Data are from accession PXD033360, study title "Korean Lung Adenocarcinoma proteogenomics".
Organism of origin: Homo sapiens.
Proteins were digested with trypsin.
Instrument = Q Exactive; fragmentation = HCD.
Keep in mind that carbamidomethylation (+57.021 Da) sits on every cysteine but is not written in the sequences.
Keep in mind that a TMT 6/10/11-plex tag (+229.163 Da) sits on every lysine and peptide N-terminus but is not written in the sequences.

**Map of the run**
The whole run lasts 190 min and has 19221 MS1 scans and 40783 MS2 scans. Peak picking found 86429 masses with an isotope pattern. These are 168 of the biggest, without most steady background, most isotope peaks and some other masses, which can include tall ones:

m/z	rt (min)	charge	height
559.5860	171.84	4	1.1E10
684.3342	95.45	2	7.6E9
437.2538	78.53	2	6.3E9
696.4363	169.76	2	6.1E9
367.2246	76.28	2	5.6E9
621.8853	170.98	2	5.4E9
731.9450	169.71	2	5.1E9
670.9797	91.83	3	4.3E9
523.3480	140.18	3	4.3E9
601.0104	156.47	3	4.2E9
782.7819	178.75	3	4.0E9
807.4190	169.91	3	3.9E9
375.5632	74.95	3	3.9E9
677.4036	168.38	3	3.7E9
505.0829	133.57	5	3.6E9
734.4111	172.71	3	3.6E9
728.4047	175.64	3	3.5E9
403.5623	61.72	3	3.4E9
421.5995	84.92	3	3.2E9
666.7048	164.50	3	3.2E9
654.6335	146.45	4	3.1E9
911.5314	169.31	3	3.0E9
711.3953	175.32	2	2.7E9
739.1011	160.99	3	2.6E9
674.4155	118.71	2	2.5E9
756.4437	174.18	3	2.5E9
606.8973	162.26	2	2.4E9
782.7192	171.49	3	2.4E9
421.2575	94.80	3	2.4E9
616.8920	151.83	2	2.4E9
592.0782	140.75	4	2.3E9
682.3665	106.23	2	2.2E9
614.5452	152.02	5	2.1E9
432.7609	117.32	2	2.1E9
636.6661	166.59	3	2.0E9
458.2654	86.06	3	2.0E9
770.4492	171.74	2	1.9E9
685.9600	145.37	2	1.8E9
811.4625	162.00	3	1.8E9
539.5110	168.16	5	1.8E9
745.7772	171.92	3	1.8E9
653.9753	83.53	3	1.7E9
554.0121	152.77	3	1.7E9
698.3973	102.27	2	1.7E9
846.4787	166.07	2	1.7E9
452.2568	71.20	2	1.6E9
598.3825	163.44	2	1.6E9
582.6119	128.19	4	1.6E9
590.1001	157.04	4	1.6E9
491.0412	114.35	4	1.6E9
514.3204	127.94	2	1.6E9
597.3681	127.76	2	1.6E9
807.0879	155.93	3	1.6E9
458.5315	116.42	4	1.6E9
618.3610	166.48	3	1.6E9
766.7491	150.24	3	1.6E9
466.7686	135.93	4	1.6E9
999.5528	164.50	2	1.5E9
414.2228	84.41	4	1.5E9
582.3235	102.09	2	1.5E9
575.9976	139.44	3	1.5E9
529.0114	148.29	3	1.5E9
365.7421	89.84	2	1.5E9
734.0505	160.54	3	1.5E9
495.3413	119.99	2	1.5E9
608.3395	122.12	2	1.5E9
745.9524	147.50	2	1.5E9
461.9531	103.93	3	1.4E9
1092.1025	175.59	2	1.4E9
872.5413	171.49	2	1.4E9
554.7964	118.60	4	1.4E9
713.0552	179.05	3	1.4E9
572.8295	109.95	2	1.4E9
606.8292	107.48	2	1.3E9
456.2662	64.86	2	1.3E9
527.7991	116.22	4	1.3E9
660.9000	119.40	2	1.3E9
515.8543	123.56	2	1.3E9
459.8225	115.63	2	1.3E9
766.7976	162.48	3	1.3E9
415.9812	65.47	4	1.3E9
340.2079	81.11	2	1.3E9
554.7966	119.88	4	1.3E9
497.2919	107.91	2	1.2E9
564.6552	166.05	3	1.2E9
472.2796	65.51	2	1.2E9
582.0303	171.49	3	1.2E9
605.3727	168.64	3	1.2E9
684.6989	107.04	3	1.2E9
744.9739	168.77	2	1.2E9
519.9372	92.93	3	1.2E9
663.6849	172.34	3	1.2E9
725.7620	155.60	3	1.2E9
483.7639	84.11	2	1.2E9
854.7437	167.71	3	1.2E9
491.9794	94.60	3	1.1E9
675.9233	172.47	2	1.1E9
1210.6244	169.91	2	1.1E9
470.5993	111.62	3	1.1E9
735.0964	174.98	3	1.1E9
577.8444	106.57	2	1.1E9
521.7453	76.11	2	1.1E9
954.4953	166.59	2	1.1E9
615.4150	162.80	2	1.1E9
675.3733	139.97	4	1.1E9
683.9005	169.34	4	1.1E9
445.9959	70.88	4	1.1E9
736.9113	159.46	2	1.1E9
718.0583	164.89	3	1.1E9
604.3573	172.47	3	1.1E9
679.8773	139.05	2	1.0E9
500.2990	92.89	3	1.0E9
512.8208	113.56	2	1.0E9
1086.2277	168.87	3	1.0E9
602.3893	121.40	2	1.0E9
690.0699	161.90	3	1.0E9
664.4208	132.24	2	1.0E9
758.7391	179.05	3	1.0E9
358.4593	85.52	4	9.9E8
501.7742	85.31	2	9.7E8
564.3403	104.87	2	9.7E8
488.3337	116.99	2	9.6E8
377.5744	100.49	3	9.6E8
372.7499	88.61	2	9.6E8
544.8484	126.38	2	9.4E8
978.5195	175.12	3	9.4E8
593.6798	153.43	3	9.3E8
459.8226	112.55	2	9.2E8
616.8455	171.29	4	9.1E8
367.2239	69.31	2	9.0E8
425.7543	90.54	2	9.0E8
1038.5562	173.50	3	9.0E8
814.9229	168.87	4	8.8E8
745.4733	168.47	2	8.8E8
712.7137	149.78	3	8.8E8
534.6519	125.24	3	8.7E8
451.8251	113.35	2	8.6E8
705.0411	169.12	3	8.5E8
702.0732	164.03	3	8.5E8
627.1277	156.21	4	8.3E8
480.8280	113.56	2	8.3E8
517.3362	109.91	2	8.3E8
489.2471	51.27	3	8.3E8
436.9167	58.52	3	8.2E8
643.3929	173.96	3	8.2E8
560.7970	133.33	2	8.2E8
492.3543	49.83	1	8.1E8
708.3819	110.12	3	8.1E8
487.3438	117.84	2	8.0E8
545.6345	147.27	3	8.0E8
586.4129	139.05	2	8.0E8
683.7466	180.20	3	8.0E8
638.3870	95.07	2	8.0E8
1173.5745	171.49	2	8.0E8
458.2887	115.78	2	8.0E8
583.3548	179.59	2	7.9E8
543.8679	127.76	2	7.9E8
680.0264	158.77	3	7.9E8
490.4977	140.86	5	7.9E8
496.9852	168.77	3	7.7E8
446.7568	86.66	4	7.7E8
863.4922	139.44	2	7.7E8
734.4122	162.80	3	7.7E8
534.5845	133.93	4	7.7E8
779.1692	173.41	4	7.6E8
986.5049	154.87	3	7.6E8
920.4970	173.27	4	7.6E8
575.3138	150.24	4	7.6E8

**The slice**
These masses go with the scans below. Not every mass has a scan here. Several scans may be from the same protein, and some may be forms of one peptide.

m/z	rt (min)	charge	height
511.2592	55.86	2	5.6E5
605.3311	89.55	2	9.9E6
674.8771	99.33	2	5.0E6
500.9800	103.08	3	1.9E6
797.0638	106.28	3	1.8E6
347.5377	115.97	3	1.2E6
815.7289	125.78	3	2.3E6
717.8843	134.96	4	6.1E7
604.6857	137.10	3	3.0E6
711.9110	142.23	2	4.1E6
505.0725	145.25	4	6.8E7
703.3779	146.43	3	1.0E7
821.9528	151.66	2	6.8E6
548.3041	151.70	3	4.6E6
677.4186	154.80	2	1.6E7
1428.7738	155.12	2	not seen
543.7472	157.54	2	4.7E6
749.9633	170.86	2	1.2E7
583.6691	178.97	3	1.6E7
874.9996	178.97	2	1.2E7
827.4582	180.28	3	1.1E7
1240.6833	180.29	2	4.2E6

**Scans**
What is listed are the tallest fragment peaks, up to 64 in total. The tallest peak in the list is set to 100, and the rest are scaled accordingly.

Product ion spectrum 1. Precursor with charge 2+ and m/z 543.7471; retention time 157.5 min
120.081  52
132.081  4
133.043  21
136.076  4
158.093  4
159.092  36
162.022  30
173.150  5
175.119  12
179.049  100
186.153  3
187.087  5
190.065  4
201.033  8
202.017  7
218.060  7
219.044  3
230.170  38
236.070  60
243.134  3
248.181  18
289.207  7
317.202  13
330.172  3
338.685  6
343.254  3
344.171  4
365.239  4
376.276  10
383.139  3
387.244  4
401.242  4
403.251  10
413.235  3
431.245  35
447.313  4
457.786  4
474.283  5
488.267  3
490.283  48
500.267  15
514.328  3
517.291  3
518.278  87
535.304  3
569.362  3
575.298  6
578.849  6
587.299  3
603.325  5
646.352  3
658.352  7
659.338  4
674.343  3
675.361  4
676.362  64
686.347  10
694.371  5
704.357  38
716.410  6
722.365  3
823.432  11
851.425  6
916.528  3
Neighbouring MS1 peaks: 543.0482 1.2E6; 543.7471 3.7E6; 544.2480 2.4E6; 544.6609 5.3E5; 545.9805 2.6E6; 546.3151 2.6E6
Fragment assignments:
179.049,y1
236.070,y2
383.139,y3
317.202,b1
431.245,b2
518.278,b3
704.357,b4
851.425,b5
218.060,y2-18
413.235,b2-18
500.267,b3-18
686.347,b4-18
289.207,a1
403.251,a2
490.283,a3
676.362,a4
823.432,a5
120.081,imm(F)
133.043,imm(C(cam))
159.092,imm(W)
230.170,tag ion
Top hit: SNSWFGC, 0.99
Protein: Macrophage metalloelastase (MMP12, P39900)

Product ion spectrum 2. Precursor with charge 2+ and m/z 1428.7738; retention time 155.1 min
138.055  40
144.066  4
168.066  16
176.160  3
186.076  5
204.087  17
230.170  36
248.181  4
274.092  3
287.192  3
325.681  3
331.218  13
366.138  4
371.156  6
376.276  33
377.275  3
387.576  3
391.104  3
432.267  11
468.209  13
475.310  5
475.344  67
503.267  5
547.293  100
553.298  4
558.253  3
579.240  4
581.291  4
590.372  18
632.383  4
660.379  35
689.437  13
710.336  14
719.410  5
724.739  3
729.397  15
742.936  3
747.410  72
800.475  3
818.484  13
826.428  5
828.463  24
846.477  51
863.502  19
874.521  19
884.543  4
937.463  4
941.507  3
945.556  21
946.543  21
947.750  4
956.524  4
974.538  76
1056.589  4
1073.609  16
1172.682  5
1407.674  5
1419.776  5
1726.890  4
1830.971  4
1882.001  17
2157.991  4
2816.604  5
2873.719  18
Fragment assignments:
376.276,y1
475.344,y2
590.372,y3
689.437,y4
874.521,y6
945.556,y7
1073.609,y8
1172.682,y9
1882.001,y16
941.507,y16^2+
331.218,b1
432.267,b2
547.293,b3
660.379,b4
747.410,b5
846.477,b6
974.538,b7
800.475,y5-17
1056.589,y8-17
729.397,b5-18
828.463,b6-18
956.524,b7-18
632.383,a4
719.410,a5
818.484,a6
946.543,a7
1419.776,parent-17^2+
371.156,PSAD internal
468.209,PPSAD internal
581.291,PPSADL internal
230.170,tag ion
Top hit: TTDLSVQPPSADLEVQAGQVDVK picked at isotope +1, 0.99
Protein: Protein AHNAK2 (AHNAK2, Q8IVF2)

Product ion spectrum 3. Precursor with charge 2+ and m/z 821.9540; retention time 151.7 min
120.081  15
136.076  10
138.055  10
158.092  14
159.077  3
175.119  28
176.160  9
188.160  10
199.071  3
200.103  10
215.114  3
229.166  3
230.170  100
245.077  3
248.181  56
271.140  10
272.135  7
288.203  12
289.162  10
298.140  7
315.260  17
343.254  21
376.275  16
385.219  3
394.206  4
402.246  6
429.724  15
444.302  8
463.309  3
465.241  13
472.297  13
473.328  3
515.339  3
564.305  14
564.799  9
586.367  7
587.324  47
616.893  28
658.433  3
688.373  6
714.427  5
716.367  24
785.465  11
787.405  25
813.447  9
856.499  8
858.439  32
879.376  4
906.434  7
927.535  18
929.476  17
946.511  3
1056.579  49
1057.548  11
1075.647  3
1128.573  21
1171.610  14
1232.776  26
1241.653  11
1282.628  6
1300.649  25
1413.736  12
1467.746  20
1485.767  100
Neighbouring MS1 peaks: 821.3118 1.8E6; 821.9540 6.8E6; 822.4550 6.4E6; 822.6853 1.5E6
Fragment assignments:
175.119,y1
289.162,y3
402.246,y4
586.367,y6
714.427,y7
785.465,y8
856.499,y9
927.535,y10
1056.579,y11
1171.610,y12
1300.649,y13
343.254,b1
472.297,b2
587.324,b3
716.367,b4
787.405,b5
858.439,b6
929.476,b7
1128.573,b9
1241.653,b10
158.092,y1-17
215.114,y2-17
272.135,y3-17
385.219,y4-17
1282.628,y13-18
315.260,a1
444.302,a2
688.373,a4
200.103,AQ internal
245.077,ED internal
271.140,AAQ internal
230.170,tag ion
Top hit: LEDEAAAQALIGGR, 0.99
Protein: Protein disulfide-isomerase A2 (PDIA2, Q13087)

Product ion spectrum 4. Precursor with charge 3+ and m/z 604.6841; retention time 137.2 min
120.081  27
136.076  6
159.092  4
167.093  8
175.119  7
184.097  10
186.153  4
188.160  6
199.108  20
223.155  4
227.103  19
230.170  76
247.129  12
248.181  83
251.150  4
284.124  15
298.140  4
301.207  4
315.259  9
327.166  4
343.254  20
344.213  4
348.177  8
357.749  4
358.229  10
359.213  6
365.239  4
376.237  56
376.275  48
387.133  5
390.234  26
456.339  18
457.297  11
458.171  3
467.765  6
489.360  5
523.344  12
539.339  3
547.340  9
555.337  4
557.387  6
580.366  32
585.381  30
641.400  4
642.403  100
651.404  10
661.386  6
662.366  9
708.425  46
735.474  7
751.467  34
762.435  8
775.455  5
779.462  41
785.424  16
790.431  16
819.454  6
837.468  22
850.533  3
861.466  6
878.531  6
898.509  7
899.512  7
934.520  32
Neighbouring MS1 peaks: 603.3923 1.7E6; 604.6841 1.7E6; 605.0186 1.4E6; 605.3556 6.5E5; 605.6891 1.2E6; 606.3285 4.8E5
Fragment assignments:
376.275,y1
523.344,y2
580.366,y3
651.404,y4
708.425,y5
837.468,y6
934.520,y7
467.765,y7^2+
343.254,b1
456.339,b2
585.381,b3
642.403,b4
779.462,b5
390.234,b5^2+
878.531,b6
819.454,y6-18
315.259,a1
557.387,a3
751.467,a5
850.533,a6
199.108,PE-28 internal
227.103,PE internal
284.124,PEG internal
120.081,imm(F)
230.170,tag ion
Top hit: LLEGHVPEGAGFK, 0.99
Protein: Protein AHNAK2 (AHNAK2, Q8IVF2)

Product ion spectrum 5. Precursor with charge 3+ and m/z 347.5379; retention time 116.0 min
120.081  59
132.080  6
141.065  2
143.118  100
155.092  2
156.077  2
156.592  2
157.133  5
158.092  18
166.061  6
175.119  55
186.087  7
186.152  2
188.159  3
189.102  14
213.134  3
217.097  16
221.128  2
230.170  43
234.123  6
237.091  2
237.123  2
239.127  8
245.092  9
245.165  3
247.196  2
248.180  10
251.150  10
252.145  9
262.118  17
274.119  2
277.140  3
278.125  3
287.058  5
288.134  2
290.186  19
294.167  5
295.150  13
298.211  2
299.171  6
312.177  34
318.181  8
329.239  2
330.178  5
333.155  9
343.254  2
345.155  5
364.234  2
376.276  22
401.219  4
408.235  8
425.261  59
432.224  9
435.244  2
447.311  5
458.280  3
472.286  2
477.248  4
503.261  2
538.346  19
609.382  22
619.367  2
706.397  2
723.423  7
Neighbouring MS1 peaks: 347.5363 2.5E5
Fragment assignments:
175.119,y1
312.177,y2
156.592,y2^2+
425.261,y3
213.134,y3^2+
538.346,y4
503.261,b3
158.092,y1-17
294.167,y2-18
295.150,y2-17
408.235,y3-17
364.234,IIH internal
230.170,tag ion
Top hit: DASIIHR, 0.70 or another sequence or form, 0.30
Protein: DENN domain-containing protein 3 (DENND3, A2RUS2), if the peptide is right

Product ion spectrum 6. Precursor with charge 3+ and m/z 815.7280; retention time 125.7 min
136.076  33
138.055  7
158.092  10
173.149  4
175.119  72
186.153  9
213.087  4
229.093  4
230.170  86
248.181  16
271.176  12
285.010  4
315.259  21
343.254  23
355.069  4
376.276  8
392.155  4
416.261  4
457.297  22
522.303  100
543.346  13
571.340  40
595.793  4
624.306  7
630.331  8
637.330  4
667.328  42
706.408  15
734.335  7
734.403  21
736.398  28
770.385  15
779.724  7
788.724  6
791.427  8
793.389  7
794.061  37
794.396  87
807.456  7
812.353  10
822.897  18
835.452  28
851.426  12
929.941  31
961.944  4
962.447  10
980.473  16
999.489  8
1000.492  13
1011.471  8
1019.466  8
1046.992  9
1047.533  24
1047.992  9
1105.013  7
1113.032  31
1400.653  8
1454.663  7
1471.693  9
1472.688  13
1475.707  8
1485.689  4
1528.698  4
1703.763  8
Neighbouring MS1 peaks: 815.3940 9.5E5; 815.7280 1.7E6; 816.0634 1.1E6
Fragment assignments:
175.119,y1
522.303,y4
637.330,y5
736.398,y6
851.426,y7
980.473,y8
343.254,b1
457.297,b2
571.340,b3
734.403,b4
835.452,b5
1047.533,b7
961.944,b14^2+
158.092,y1-17
271.176,y2-17
315.259,a1
543.346,a3
706.408,a4
807.456,a5
794.061,parent-64^3+
213.087,PD internal
229.093,NN internal
392.155,NNY internal
136.076,imm(Y)
230.170,tag ion
794.396,parent-64^3+ isotope
962.447,b14^2+ isotope
Top hit: INNYTPDM[+15.9949]NREDVDYAIR picked at isotope +1, 0.98
Protein: Macrophage metalloelastase (MMP12, P39900)

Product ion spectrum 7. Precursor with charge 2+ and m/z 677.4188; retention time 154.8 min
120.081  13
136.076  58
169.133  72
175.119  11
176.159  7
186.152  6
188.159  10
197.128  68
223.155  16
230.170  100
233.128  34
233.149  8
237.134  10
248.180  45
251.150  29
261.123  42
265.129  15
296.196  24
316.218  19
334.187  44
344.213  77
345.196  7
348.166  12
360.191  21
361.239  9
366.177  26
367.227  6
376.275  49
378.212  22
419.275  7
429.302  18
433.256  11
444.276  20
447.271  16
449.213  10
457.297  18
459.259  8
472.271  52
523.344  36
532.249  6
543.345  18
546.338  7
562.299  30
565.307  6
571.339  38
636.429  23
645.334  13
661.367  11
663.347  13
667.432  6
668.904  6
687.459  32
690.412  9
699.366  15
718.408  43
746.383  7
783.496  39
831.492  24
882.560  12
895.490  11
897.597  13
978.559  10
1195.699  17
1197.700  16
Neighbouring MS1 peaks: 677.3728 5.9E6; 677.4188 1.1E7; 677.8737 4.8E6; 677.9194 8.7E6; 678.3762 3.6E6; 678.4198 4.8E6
Fragment assignments:
376.275,y1
523.344,y2
636.429,y3
783.496,y4
882.560,y5
344.213,b1
472.271,b2
571.339,b3
718.408,b4
831.492,b5
978.559,b6
316.218,a1
444.276,a2
543.345,a3
690.412,a4
668.904,parent-17^2+
120.081,imm(F)
230.170,tag ion
Top hit: NQVFLFK, 0.99
Protein: Macrophage metalloelastase (MMP12, P39900)

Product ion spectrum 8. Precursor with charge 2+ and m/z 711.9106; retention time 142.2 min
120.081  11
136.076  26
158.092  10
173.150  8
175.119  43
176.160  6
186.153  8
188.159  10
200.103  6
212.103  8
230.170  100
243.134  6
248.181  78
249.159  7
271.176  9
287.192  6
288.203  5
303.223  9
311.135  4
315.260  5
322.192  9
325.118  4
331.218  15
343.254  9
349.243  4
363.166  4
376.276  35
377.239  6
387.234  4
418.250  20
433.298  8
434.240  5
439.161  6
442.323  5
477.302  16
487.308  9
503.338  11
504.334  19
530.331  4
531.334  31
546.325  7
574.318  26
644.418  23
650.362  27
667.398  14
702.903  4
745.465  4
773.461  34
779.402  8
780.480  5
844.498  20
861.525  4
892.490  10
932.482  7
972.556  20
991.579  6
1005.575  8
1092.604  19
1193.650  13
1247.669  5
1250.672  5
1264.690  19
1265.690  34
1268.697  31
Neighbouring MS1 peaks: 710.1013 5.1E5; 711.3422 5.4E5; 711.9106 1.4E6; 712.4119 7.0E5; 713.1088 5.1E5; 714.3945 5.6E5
Fragment assignments:
175.119,y1
288.203,y2
650.362,y5
779.402,y6
892.490,y7
1005.575,y8
1092.604,y9
331.218,b1
418.250,b2
531.334,b3
644.418,b4
773.461,b5
844.498,b6
972.556,b7
158.092,y1-17
271.176,y2-17
434.240,y3-17
303.223,a1
503.338,a3
745.465,a5
702.903,parent-18^2+
363.166,AQY internal
136.076,imm(Y)
230.170,tag ion
Top hit: TSIIEAQYLR, 0.99
Protein: Protein RRP5 homolog (PDCD11, Q14690)

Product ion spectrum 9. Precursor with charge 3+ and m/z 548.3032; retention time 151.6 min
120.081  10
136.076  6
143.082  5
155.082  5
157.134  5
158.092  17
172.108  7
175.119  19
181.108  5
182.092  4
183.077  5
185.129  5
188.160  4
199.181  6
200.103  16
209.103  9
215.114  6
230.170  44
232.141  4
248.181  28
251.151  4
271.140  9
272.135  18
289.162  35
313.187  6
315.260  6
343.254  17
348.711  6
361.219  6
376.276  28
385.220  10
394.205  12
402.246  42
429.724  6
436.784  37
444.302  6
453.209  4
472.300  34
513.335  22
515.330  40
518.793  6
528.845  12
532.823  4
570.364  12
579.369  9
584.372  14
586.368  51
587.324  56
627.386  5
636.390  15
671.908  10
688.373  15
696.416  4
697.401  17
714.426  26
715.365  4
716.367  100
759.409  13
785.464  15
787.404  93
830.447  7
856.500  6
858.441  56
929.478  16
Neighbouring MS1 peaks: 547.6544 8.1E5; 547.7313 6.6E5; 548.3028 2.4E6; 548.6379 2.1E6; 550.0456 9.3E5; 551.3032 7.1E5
The same neutral mass as scan 3, in a different charge state and at about the same time. The peaks in common include that scan's b7, y1, y3, y4, y6, y7, y8 and y9.
Fragment assignments:
175.119,y1
232.141,y2
289.162,y3
402.246,y4
515.330,y5
586.368,y6
714.426,y7
785.464,y8
856.500,y9
343.254,b1
472.300,b2
587.324,b3
716.367,b4
787.404,b5
858.441,b6
929.478,b7
158.092,y1-17
215.114,y2-17
272.135,y3-17
385.220,y4-17
697.401,y7-17
315.260,a1
444.302,a2
688.373,a4
759.409,a5
830.447,a6
143.082,AA internal
157.134,AL-28 internal
172.108,AQ-28 internal
185.129,AL internal
200.103,AQ internal
271.140,AAQ internal
313.187,QAL internal
230.170,tag ion
Top hit: LEDEAAAQALIGGR, 0.99
Protein: Protein disulfide-isomerase A2 (PDIA2, Q13087)

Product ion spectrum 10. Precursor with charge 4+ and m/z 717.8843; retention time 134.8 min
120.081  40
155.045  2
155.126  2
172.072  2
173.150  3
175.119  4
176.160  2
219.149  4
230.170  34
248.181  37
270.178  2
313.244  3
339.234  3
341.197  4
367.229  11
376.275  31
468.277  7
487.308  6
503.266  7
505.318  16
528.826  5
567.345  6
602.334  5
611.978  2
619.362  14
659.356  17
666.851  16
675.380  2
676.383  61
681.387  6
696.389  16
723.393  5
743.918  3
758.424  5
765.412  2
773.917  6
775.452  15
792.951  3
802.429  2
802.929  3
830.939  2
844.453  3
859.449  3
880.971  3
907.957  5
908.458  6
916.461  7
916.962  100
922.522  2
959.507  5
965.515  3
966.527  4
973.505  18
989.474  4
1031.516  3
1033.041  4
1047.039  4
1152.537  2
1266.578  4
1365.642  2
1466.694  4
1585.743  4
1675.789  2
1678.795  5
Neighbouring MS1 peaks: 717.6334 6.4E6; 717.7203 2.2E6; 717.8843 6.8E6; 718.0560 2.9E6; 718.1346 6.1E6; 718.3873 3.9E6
Fragment assignments: none
Top hit: no peptide assigned

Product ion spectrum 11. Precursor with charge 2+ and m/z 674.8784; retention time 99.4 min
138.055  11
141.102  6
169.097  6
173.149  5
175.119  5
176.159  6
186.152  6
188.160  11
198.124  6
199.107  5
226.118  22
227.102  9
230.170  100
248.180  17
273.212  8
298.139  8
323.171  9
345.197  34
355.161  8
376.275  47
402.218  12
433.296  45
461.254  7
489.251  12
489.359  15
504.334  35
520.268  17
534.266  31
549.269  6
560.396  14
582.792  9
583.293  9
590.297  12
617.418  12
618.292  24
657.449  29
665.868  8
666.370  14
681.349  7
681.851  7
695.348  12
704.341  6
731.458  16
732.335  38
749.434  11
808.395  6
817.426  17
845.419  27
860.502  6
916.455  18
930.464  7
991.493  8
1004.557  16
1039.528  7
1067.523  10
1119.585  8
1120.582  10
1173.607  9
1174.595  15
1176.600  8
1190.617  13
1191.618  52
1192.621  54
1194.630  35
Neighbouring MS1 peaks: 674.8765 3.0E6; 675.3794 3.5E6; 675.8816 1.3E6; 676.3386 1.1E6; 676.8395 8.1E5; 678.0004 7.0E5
Fragment assignments:
376.275,y1
433.296,y2
504.334,y3
617.418,y4
731.458,y5
860.502,y6
1004.557,y8
345.197,b1
402.218,b2
489.251,b3
618.292,b4
732.335,b5
845.419,b6
916.455,b7
461.254,a3
590.297,a4
704.341,a5
817.426,a6
665.868,parent-18^2+
666.370,parent-17^2+
230.170,tag ion
Top hit: DGSENLAGK, 0.99
Protein: WAS/WASL-interacting protein family member 2 (WIPF2, Q8TF74)

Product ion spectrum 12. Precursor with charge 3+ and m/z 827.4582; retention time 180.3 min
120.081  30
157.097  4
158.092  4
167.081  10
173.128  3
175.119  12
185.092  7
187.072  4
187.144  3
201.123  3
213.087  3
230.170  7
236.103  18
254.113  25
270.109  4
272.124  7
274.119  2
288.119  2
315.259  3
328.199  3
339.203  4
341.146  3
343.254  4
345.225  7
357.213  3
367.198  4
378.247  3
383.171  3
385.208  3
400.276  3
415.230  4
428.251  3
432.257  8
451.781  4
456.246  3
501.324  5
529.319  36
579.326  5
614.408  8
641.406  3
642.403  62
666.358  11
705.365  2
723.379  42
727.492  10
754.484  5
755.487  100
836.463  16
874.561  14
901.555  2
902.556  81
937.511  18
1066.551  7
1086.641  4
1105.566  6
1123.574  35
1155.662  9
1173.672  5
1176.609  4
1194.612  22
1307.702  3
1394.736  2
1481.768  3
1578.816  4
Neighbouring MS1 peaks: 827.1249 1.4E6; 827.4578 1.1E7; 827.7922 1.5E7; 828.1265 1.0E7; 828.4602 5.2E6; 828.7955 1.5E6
Fragment assignments:
175.119,y1
345.225,y3
432.257,y4
579.326,y5
666.358,y6
723.379,y7
836.463,y8
937.511,y9
1066.551,y10
1123.574,y11
1194.612,y12
1307.702,y13
1394.736,y14
1481.768,y15
1578.816,y16
343.254,b1
400.276,b2
529.319,b3
642.403,b4
755.487,b5
902.556,b6
1086.641,b8
1173.672,b9
158.092,y1-17
328.199,y3-17
415.230,y4-17
705.365,y7-18
1105.566,y11-18
1176.609,y12-18
1155.662,b9-18
315.259,a1
501.324,a3
614.408,a4
727.492,a5
874.561,a6
157.097,PS-28 internal
167.081,PS-18 internal
173.128,SL-28 internal
185.092,PS internal
187.072,GE internal
201.123,SL internal
254.113,PSS-18 internal
270.109,GET-18 internal
272.124,PSS internal
288.119,GET internal
385.208,PSSL internal
456.246,PSSLA internal
120.081,imm(F)
230.170,tag ion
Top hit: LGELLFPSSLAGETLGSFSGLR, 0.99
Protein: Nuclear pore complex protein Nup214 (NUP214, P35658)

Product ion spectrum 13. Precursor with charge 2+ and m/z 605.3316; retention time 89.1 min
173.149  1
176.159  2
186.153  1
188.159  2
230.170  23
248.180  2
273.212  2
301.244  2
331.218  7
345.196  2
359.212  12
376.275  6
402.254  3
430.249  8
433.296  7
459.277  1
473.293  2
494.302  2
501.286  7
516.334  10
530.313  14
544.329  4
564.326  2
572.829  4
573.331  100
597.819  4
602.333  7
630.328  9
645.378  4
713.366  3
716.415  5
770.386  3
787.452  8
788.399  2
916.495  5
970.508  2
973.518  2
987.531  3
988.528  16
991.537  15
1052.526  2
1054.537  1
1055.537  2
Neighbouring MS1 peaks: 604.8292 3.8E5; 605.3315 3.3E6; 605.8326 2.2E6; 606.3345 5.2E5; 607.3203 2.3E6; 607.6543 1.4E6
Fragment assignments: none
Top hit: unassigned

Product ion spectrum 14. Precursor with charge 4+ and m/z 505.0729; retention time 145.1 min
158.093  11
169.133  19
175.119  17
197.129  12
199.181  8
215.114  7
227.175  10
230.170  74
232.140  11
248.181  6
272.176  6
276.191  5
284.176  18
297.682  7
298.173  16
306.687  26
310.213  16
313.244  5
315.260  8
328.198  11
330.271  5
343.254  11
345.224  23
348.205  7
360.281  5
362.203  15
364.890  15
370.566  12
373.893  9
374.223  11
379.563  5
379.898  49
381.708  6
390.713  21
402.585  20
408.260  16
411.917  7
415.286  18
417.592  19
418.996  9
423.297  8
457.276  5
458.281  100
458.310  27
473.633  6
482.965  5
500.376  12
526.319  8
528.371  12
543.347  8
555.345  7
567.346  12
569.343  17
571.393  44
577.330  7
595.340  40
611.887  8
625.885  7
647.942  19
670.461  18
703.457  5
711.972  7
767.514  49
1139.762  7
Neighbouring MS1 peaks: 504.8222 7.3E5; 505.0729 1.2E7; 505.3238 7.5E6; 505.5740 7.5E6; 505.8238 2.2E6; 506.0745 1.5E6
Fragment assignments:
175.119,y1
232.140,y2
345.224,y3
458.310,y4
571.393,y5
670.461,y6
767.514,y7
647.942,y10^2+
711.972,y11^2+
343.254,b1
458.281,b2
595.340,b3
298.173,b3^2+
362.203,b4^2+
390.713,b5^2+
569.343,b6^2+
379.898,b6^3+
625.885,b7^2+
417.592,b7^3+
482.965,b9^3+
158.093,y1-17
215.114,y2-17
328.198,y3-17
703.457,y11-17^2+
577.330,b3-18
381.708,b5-18^2+
315.260,a1
567.346,a3
169.133,PV-28 internal
197.129,PV internal
199.181,LL-28 internal
227.175,LL internal
310.213,LPV internal
415.286,GK internal
423.297,LPVL internal
528.371,GKL internal
543.347,QGK internal
230.170,tag ion
Top hit: IDHQGKLPVLLLGR, 0.99
Protein: Serine protease HTRA1 (HTRA1, Q92743)

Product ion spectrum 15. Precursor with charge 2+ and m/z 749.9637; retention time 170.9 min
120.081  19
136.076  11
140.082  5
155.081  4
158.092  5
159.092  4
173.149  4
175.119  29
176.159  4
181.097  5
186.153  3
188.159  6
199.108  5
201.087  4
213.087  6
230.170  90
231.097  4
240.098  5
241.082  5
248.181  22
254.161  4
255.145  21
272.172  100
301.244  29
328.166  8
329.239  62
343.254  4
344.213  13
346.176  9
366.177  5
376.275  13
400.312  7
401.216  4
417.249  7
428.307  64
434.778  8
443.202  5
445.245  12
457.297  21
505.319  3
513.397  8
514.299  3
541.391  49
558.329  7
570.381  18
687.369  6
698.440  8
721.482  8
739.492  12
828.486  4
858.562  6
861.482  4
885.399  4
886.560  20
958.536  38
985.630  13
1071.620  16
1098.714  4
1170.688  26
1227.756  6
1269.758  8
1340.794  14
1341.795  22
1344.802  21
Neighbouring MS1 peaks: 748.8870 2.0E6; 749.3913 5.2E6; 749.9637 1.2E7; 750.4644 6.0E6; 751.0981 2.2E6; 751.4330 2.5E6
Fragment assignments:
175.119,y1
272.172,y2
401.216,y3
514.299,y4
861.482,y7
958.536,y8
1071.620,y9
1170.688,y10
329.239,b1
428.307,b2
541.391,b3
739.492,b5
886.560,b6
985.630,b7
1098.714,b8
1227.756,b9
158.092,y1-17
254.161,y2-18
255.145,y2-17
721.482,b5-18
301.244,a1
400.312,a2
513.397,a3
858.562,a6
181.097,PT-18 internal
199.108,PT internal
328.166,PTF-18 internal
346.176,PTF internal
445.245,PTFV internal
558.329,PTFVL internal
687.369,PTFVLE internal
120.081,imm(F)
230.170,tag ion
Top hit: VVLPTFVLEPR, 0.99
Protein: Oxysterol-binding protein-related protein 5 (OSBPL5, Q9H0X9)

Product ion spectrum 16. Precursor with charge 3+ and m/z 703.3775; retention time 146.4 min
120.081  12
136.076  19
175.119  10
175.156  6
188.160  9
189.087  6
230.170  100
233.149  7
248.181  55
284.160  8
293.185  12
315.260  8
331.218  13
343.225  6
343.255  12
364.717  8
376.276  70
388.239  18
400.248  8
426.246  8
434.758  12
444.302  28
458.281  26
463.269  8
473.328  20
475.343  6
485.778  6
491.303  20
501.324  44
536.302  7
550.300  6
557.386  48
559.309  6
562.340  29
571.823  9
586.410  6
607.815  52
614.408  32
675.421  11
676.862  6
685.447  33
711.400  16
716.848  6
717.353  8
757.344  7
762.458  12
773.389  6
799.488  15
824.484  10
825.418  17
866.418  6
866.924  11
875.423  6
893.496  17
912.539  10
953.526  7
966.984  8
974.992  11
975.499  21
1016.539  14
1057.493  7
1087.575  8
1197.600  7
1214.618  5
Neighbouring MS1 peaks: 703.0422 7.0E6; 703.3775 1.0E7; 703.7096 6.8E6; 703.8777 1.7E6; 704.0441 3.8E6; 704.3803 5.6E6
Fragment assignments:
376.276,y1
491.303,y2
562.340,y3
675.421,y4
762.458,y5
893.496,y6
825.418,y13^2+
343.255,b1
458.281,b2
364.717,b5^2+
485.778,b7^2+
550.300,b8^2+
1214.618,b9
607.815,b9^2+
716.848,b11^2+
773.389,b12^2+
866.418,b14^2+
711.400,b5-17
824.484,b6-17
953.526,b7-17
1197.600,b9-17
315.260,a1
230.170,tag ion
717.353,b11^2+ isotope
866.924,b14^2+ isotope
Top hit: LDGGRLEEDMSLADK picked at isotope +1, 0.99
Protein: Protein AHNAK2 (AHNAK2, Q8IVF2)

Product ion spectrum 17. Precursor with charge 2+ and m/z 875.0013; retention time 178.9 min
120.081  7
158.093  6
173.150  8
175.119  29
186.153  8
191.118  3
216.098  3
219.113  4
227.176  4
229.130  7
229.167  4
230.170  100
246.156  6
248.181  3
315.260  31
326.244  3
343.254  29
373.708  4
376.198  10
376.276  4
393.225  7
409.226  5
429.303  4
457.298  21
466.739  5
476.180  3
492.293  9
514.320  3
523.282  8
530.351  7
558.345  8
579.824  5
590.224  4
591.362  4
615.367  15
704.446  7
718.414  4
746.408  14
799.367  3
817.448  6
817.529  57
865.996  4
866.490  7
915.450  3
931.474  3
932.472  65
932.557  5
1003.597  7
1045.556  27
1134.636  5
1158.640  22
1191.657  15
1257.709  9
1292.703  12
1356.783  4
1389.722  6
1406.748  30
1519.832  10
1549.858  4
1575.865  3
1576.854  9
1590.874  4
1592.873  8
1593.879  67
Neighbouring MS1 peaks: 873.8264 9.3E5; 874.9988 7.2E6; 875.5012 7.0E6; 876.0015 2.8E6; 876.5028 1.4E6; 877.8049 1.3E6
Fragment assignments:
175.119,y1
246.156,y2
393.225,y3
492.293,y4
591.362,y5
704.446,y6
817.529,y7
932.557,y8
1003.597,y9
1134.636,y10
1191.657,y11
1292.703,y12
1406.748,y13
343.254,b1
457.298,b2
558.345,b3
615.367,b4
746.408,b5
817.448,b6
932.472,b7
1045.556,b8
1158.640,b9
1257.709,b10
1356.783,b11
158.093,y1-17
229.130,y2-17
376.198,y3-17
1389.722,y13-17
915.450,b7-17
315.260,a1
429.303,a2
530.351,a3
718.414,a5
865.996,parent-18^2+
866.490,parent-17^2+
191.118,FA-28 internal
216.098,NT internal
219.113,FA internal
227.176,IL internal
326.244,ILV internal
120.081,imm(F)
230.170,tag ion
Top hit: INTGMADILVVFAR, 0.99
Protein: Macrophage metalloelastase (MMP12, P39900)

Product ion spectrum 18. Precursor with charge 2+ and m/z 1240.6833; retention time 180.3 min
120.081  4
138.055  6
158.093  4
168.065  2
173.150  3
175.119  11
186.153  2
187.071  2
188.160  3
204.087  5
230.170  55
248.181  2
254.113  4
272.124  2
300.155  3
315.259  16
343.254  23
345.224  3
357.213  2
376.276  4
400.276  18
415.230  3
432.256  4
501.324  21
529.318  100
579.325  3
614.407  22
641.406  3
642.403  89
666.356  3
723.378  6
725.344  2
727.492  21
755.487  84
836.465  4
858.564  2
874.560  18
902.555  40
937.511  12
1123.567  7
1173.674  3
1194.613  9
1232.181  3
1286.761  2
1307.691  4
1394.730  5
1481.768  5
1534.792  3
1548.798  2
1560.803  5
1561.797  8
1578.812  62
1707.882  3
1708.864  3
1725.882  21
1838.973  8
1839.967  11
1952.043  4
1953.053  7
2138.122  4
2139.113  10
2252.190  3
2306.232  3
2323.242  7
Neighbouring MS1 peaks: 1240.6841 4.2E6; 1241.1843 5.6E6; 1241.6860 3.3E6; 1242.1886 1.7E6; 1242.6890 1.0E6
The same neutral mass as scan 12, in a different charge state and at about the same time. Recurring here: scan 12's y8, y9, y11, y12, y13, y14, y15 and y16.
Fragment assignments:
175.119,y1
345.224,y3
432.256,y4
579.325,y5
666.356,y6
723.378,y7
836.465,y8
937.511,y9
1123.567,y11
1194.613,y12
1307.691,y13
1394.730,y14
1481.768,y15
1578.812,y16
1725.882,y17
1838.973,y18
1952.043,y19
2138.122,y21
343.254,b1
400.276,b2
529.318,b3
642.403,b4
755.487,b5
902.555,b6
1173.674,b9
1286.761,b10
2306.232,b21
158.093,y1-17
415.230,y4-17
1560.803,y16-18
1561.797,y16-17
1707.882,y17-18
1708.864,y17-17
315.259,a1
501.324,a3
614.407,a4
727.492,a5
874.560,a6
1232.181,parent-17^2+
187.071,GE internal
254.113,PSS-18 internal
272.124,PSS internal
300.155,GEL internal
120.081,imm(F)
230.170,tag ion
1839.967,y18 isotope
1953.053,y19 isotope
2139.113,y21 isotope
Top hit: LGELLFPSSLAGETLGSFSGLR, 0.99
Protein: Nuclear pore complex protein Nup214 (NUP214, P35658)

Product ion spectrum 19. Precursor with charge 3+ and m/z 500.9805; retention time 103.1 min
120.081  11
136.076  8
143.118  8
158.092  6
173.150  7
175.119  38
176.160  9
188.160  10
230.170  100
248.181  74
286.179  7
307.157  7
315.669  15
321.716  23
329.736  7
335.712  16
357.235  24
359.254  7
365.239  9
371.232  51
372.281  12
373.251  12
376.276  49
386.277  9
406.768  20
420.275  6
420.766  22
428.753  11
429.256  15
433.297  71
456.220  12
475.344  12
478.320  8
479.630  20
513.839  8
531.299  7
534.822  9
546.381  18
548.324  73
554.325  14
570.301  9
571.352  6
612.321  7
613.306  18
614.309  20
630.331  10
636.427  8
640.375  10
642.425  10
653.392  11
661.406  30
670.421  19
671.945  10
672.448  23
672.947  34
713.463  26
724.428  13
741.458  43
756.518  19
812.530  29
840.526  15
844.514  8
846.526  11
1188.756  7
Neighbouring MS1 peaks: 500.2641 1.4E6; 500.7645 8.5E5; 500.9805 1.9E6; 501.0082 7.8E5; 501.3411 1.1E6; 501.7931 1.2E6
Fragment assignments:
376.276,y1
433.297,y2
548.324,y3
661.406,y4
571.352,b4
286.179,b4^2+
670.421,b5
335.712,b5^2+
741.458,b6
371.232,b6^2+
840.526,b7
420.766,b7^2+
534.822,b9^2+
531.299,y3-17
554.325,b4-17
653.392,b5-17
724.428,b6-17
642.425,a5
713.463,a6
812.530,a7
230.170,tag ion
Top hit: RGAGVAVLN[+0.9840]GK, 0.99
Protein: Influenza virus NS1A-binding protein (IVNS1ABP, Q9Y6Y0)

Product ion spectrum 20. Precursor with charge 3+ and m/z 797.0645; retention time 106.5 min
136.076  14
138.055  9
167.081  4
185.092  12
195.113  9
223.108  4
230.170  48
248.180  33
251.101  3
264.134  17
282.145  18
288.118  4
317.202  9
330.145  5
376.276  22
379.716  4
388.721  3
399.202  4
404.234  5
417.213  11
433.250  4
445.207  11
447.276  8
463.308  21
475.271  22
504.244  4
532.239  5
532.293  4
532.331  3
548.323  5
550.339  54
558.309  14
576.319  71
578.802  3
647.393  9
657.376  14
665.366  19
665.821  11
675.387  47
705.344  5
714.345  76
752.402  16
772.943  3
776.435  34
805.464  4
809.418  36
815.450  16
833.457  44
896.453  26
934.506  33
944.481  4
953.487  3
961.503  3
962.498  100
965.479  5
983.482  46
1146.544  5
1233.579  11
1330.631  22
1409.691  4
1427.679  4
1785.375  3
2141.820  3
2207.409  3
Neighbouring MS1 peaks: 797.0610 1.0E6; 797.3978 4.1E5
Fragment assignments:
376.276,y1
463.308,y2
550.339,y3
665.366,y4
752.402,y5
809.418,y6
896.453,y7
983.482,y8
1146.544,y9
1233.579,y10
1330.631,y11
665.821,y11^2+
1427.679,y12
714.345,y12^2+
317.202,b1
404.234,b2
475.271,b3
576.319,b4
675.387,b5
776.435,b6
833.457,b7
962.498,b8
532.331,y3-18
965.479,y8-18
705.344,y12-18^2+
558.309,b4-18
657.376,b5-18
815.450,b7-18
944.481,b8-18
447.276,a3
548.323,a4
647.393,a5
805.464,a7
934.506,a8
167.081,PS-18 internal
185.092,PS internal
195.113,PP internal
223.108,SY-28 internal
251.101,SY internal
264.134,PPS-18 internal
282.145,PPS internal
288.118,TGE internal
445.207,PPSY internal
532.239,PPSYS internal
136.076,imm(Y)
230.170,tag ion
Top hit: SSATVTGEPPSYSSGSDSSK, 0.99
Protein: Nuclear pore complex protein Nup214 (NUP214, P35658)

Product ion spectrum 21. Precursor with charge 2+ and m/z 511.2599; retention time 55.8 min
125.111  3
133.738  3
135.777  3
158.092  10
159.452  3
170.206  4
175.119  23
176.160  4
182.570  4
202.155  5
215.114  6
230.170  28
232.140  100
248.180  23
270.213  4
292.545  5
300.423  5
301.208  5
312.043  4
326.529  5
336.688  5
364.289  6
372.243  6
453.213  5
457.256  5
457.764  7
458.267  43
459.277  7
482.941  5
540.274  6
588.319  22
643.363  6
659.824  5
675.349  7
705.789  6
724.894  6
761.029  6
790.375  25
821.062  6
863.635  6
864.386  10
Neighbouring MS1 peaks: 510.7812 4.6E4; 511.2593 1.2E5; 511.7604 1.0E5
Fragment assignments:
175.119,y1
232.140,y2
301.208,b1
372.243,b2
459.277,b3
588.319,b4
675.349,b5
790.375,b6
158.092,y1-17
215.114,y2-17
230.170,tag ion
Top hit: AASESDGR, 0.99
Protein: Oxysterol-binding protein-related protein 5 (OSBPL5, Q9H0X9)

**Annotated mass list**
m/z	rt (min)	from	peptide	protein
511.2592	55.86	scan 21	AASESDGR	OSBPL5
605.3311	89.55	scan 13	not assigned	-
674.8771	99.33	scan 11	DGSENLAGK	WIPF2
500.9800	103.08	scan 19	RGAGVAVLN[+0.9840]GK	IVNS1ABP
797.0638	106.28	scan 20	SSATVTGEPPSYSSGSDSSK	NUP214
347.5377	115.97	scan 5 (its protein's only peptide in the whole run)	DASIIHR (uncertain)	DENND3, if the peptide is right (rests on one peptide)
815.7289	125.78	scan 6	INNYTPDM[+15.9949]NREDVDYAIR picked at isotope +1	MMP12
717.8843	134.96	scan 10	not assigned	-
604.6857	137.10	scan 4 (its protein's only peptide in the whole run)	LLEGHVPEGAGFK	AHNAK2 (rests on one peptide)
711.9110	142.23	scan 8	TSIIEAQYLR	PDCD11
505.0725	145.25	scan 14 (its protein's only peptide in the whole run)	IDHQGKLPVLLLGR	HTRA1 (rests on one peptide)
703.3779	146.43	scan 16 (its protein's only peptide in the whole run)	LDGGRLEEDMSLADK picked at isotope +1	AHNAK2 (rests on one peptide)
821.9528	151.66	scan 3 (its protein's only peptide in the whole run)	LEDEAAAQALIGGR	PDIA2 (rests on one peptide)
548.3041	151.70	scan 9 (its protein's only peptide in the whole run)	LEDEAAAQALIGGR	PDIA2 (rests on one peptide)
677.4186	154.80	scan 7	NQVFLFK	MMP12
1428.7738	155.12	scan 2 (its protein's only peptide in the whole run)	TTDLSVQPPSADLEVQAGQVDVK picked at isotope +1	AHNAK2 (rests on one peptide)
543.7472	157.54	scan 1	SNSWFGC	MMP12
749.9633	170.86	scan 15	VVLPTFVLEPR	OSBPL5
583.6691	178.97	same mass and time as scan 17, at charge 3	INTGMADILVVFAR	MMP12
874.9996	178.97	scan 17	INTGMADILVVFAR	MMP12
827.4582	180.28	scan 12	LGELLFPSSLAGETLGSFSGLR	NUP214
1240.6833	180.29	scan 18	LGELLFPSSLAGETLGSFSGLR	NUP214

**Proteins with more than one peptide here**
- Scans 1, 6, 7 and 17: 4 peptides of Macrophage metalloelastase (MMP12, P39900). These scans cover residues 118-135, 152-165, 342-348 and 464-470 of its 470 residues.
- Scans 2, 4 and 16: 3 peptides of Protein AHNAK2 (AHNAK2, Q8IVF2). These scans cover residues 1231-1243, 1470-1484 and 2363-2385 of its 5795 residues.
- Scans 12, 18 and 20: 2 peptides of Nuclear pore complex protein Nup214 (NUP214, P35658). These scans cover residues 491-510 and 1317-1338 of its 2090 residues.
- Scans 15 and 21: 2 peptides of Oxysterol-binding protein-related protein 5 (OSBPL5, Q9H0X9). These scans cover residues 225-232 and 387-397 of its 879 residues.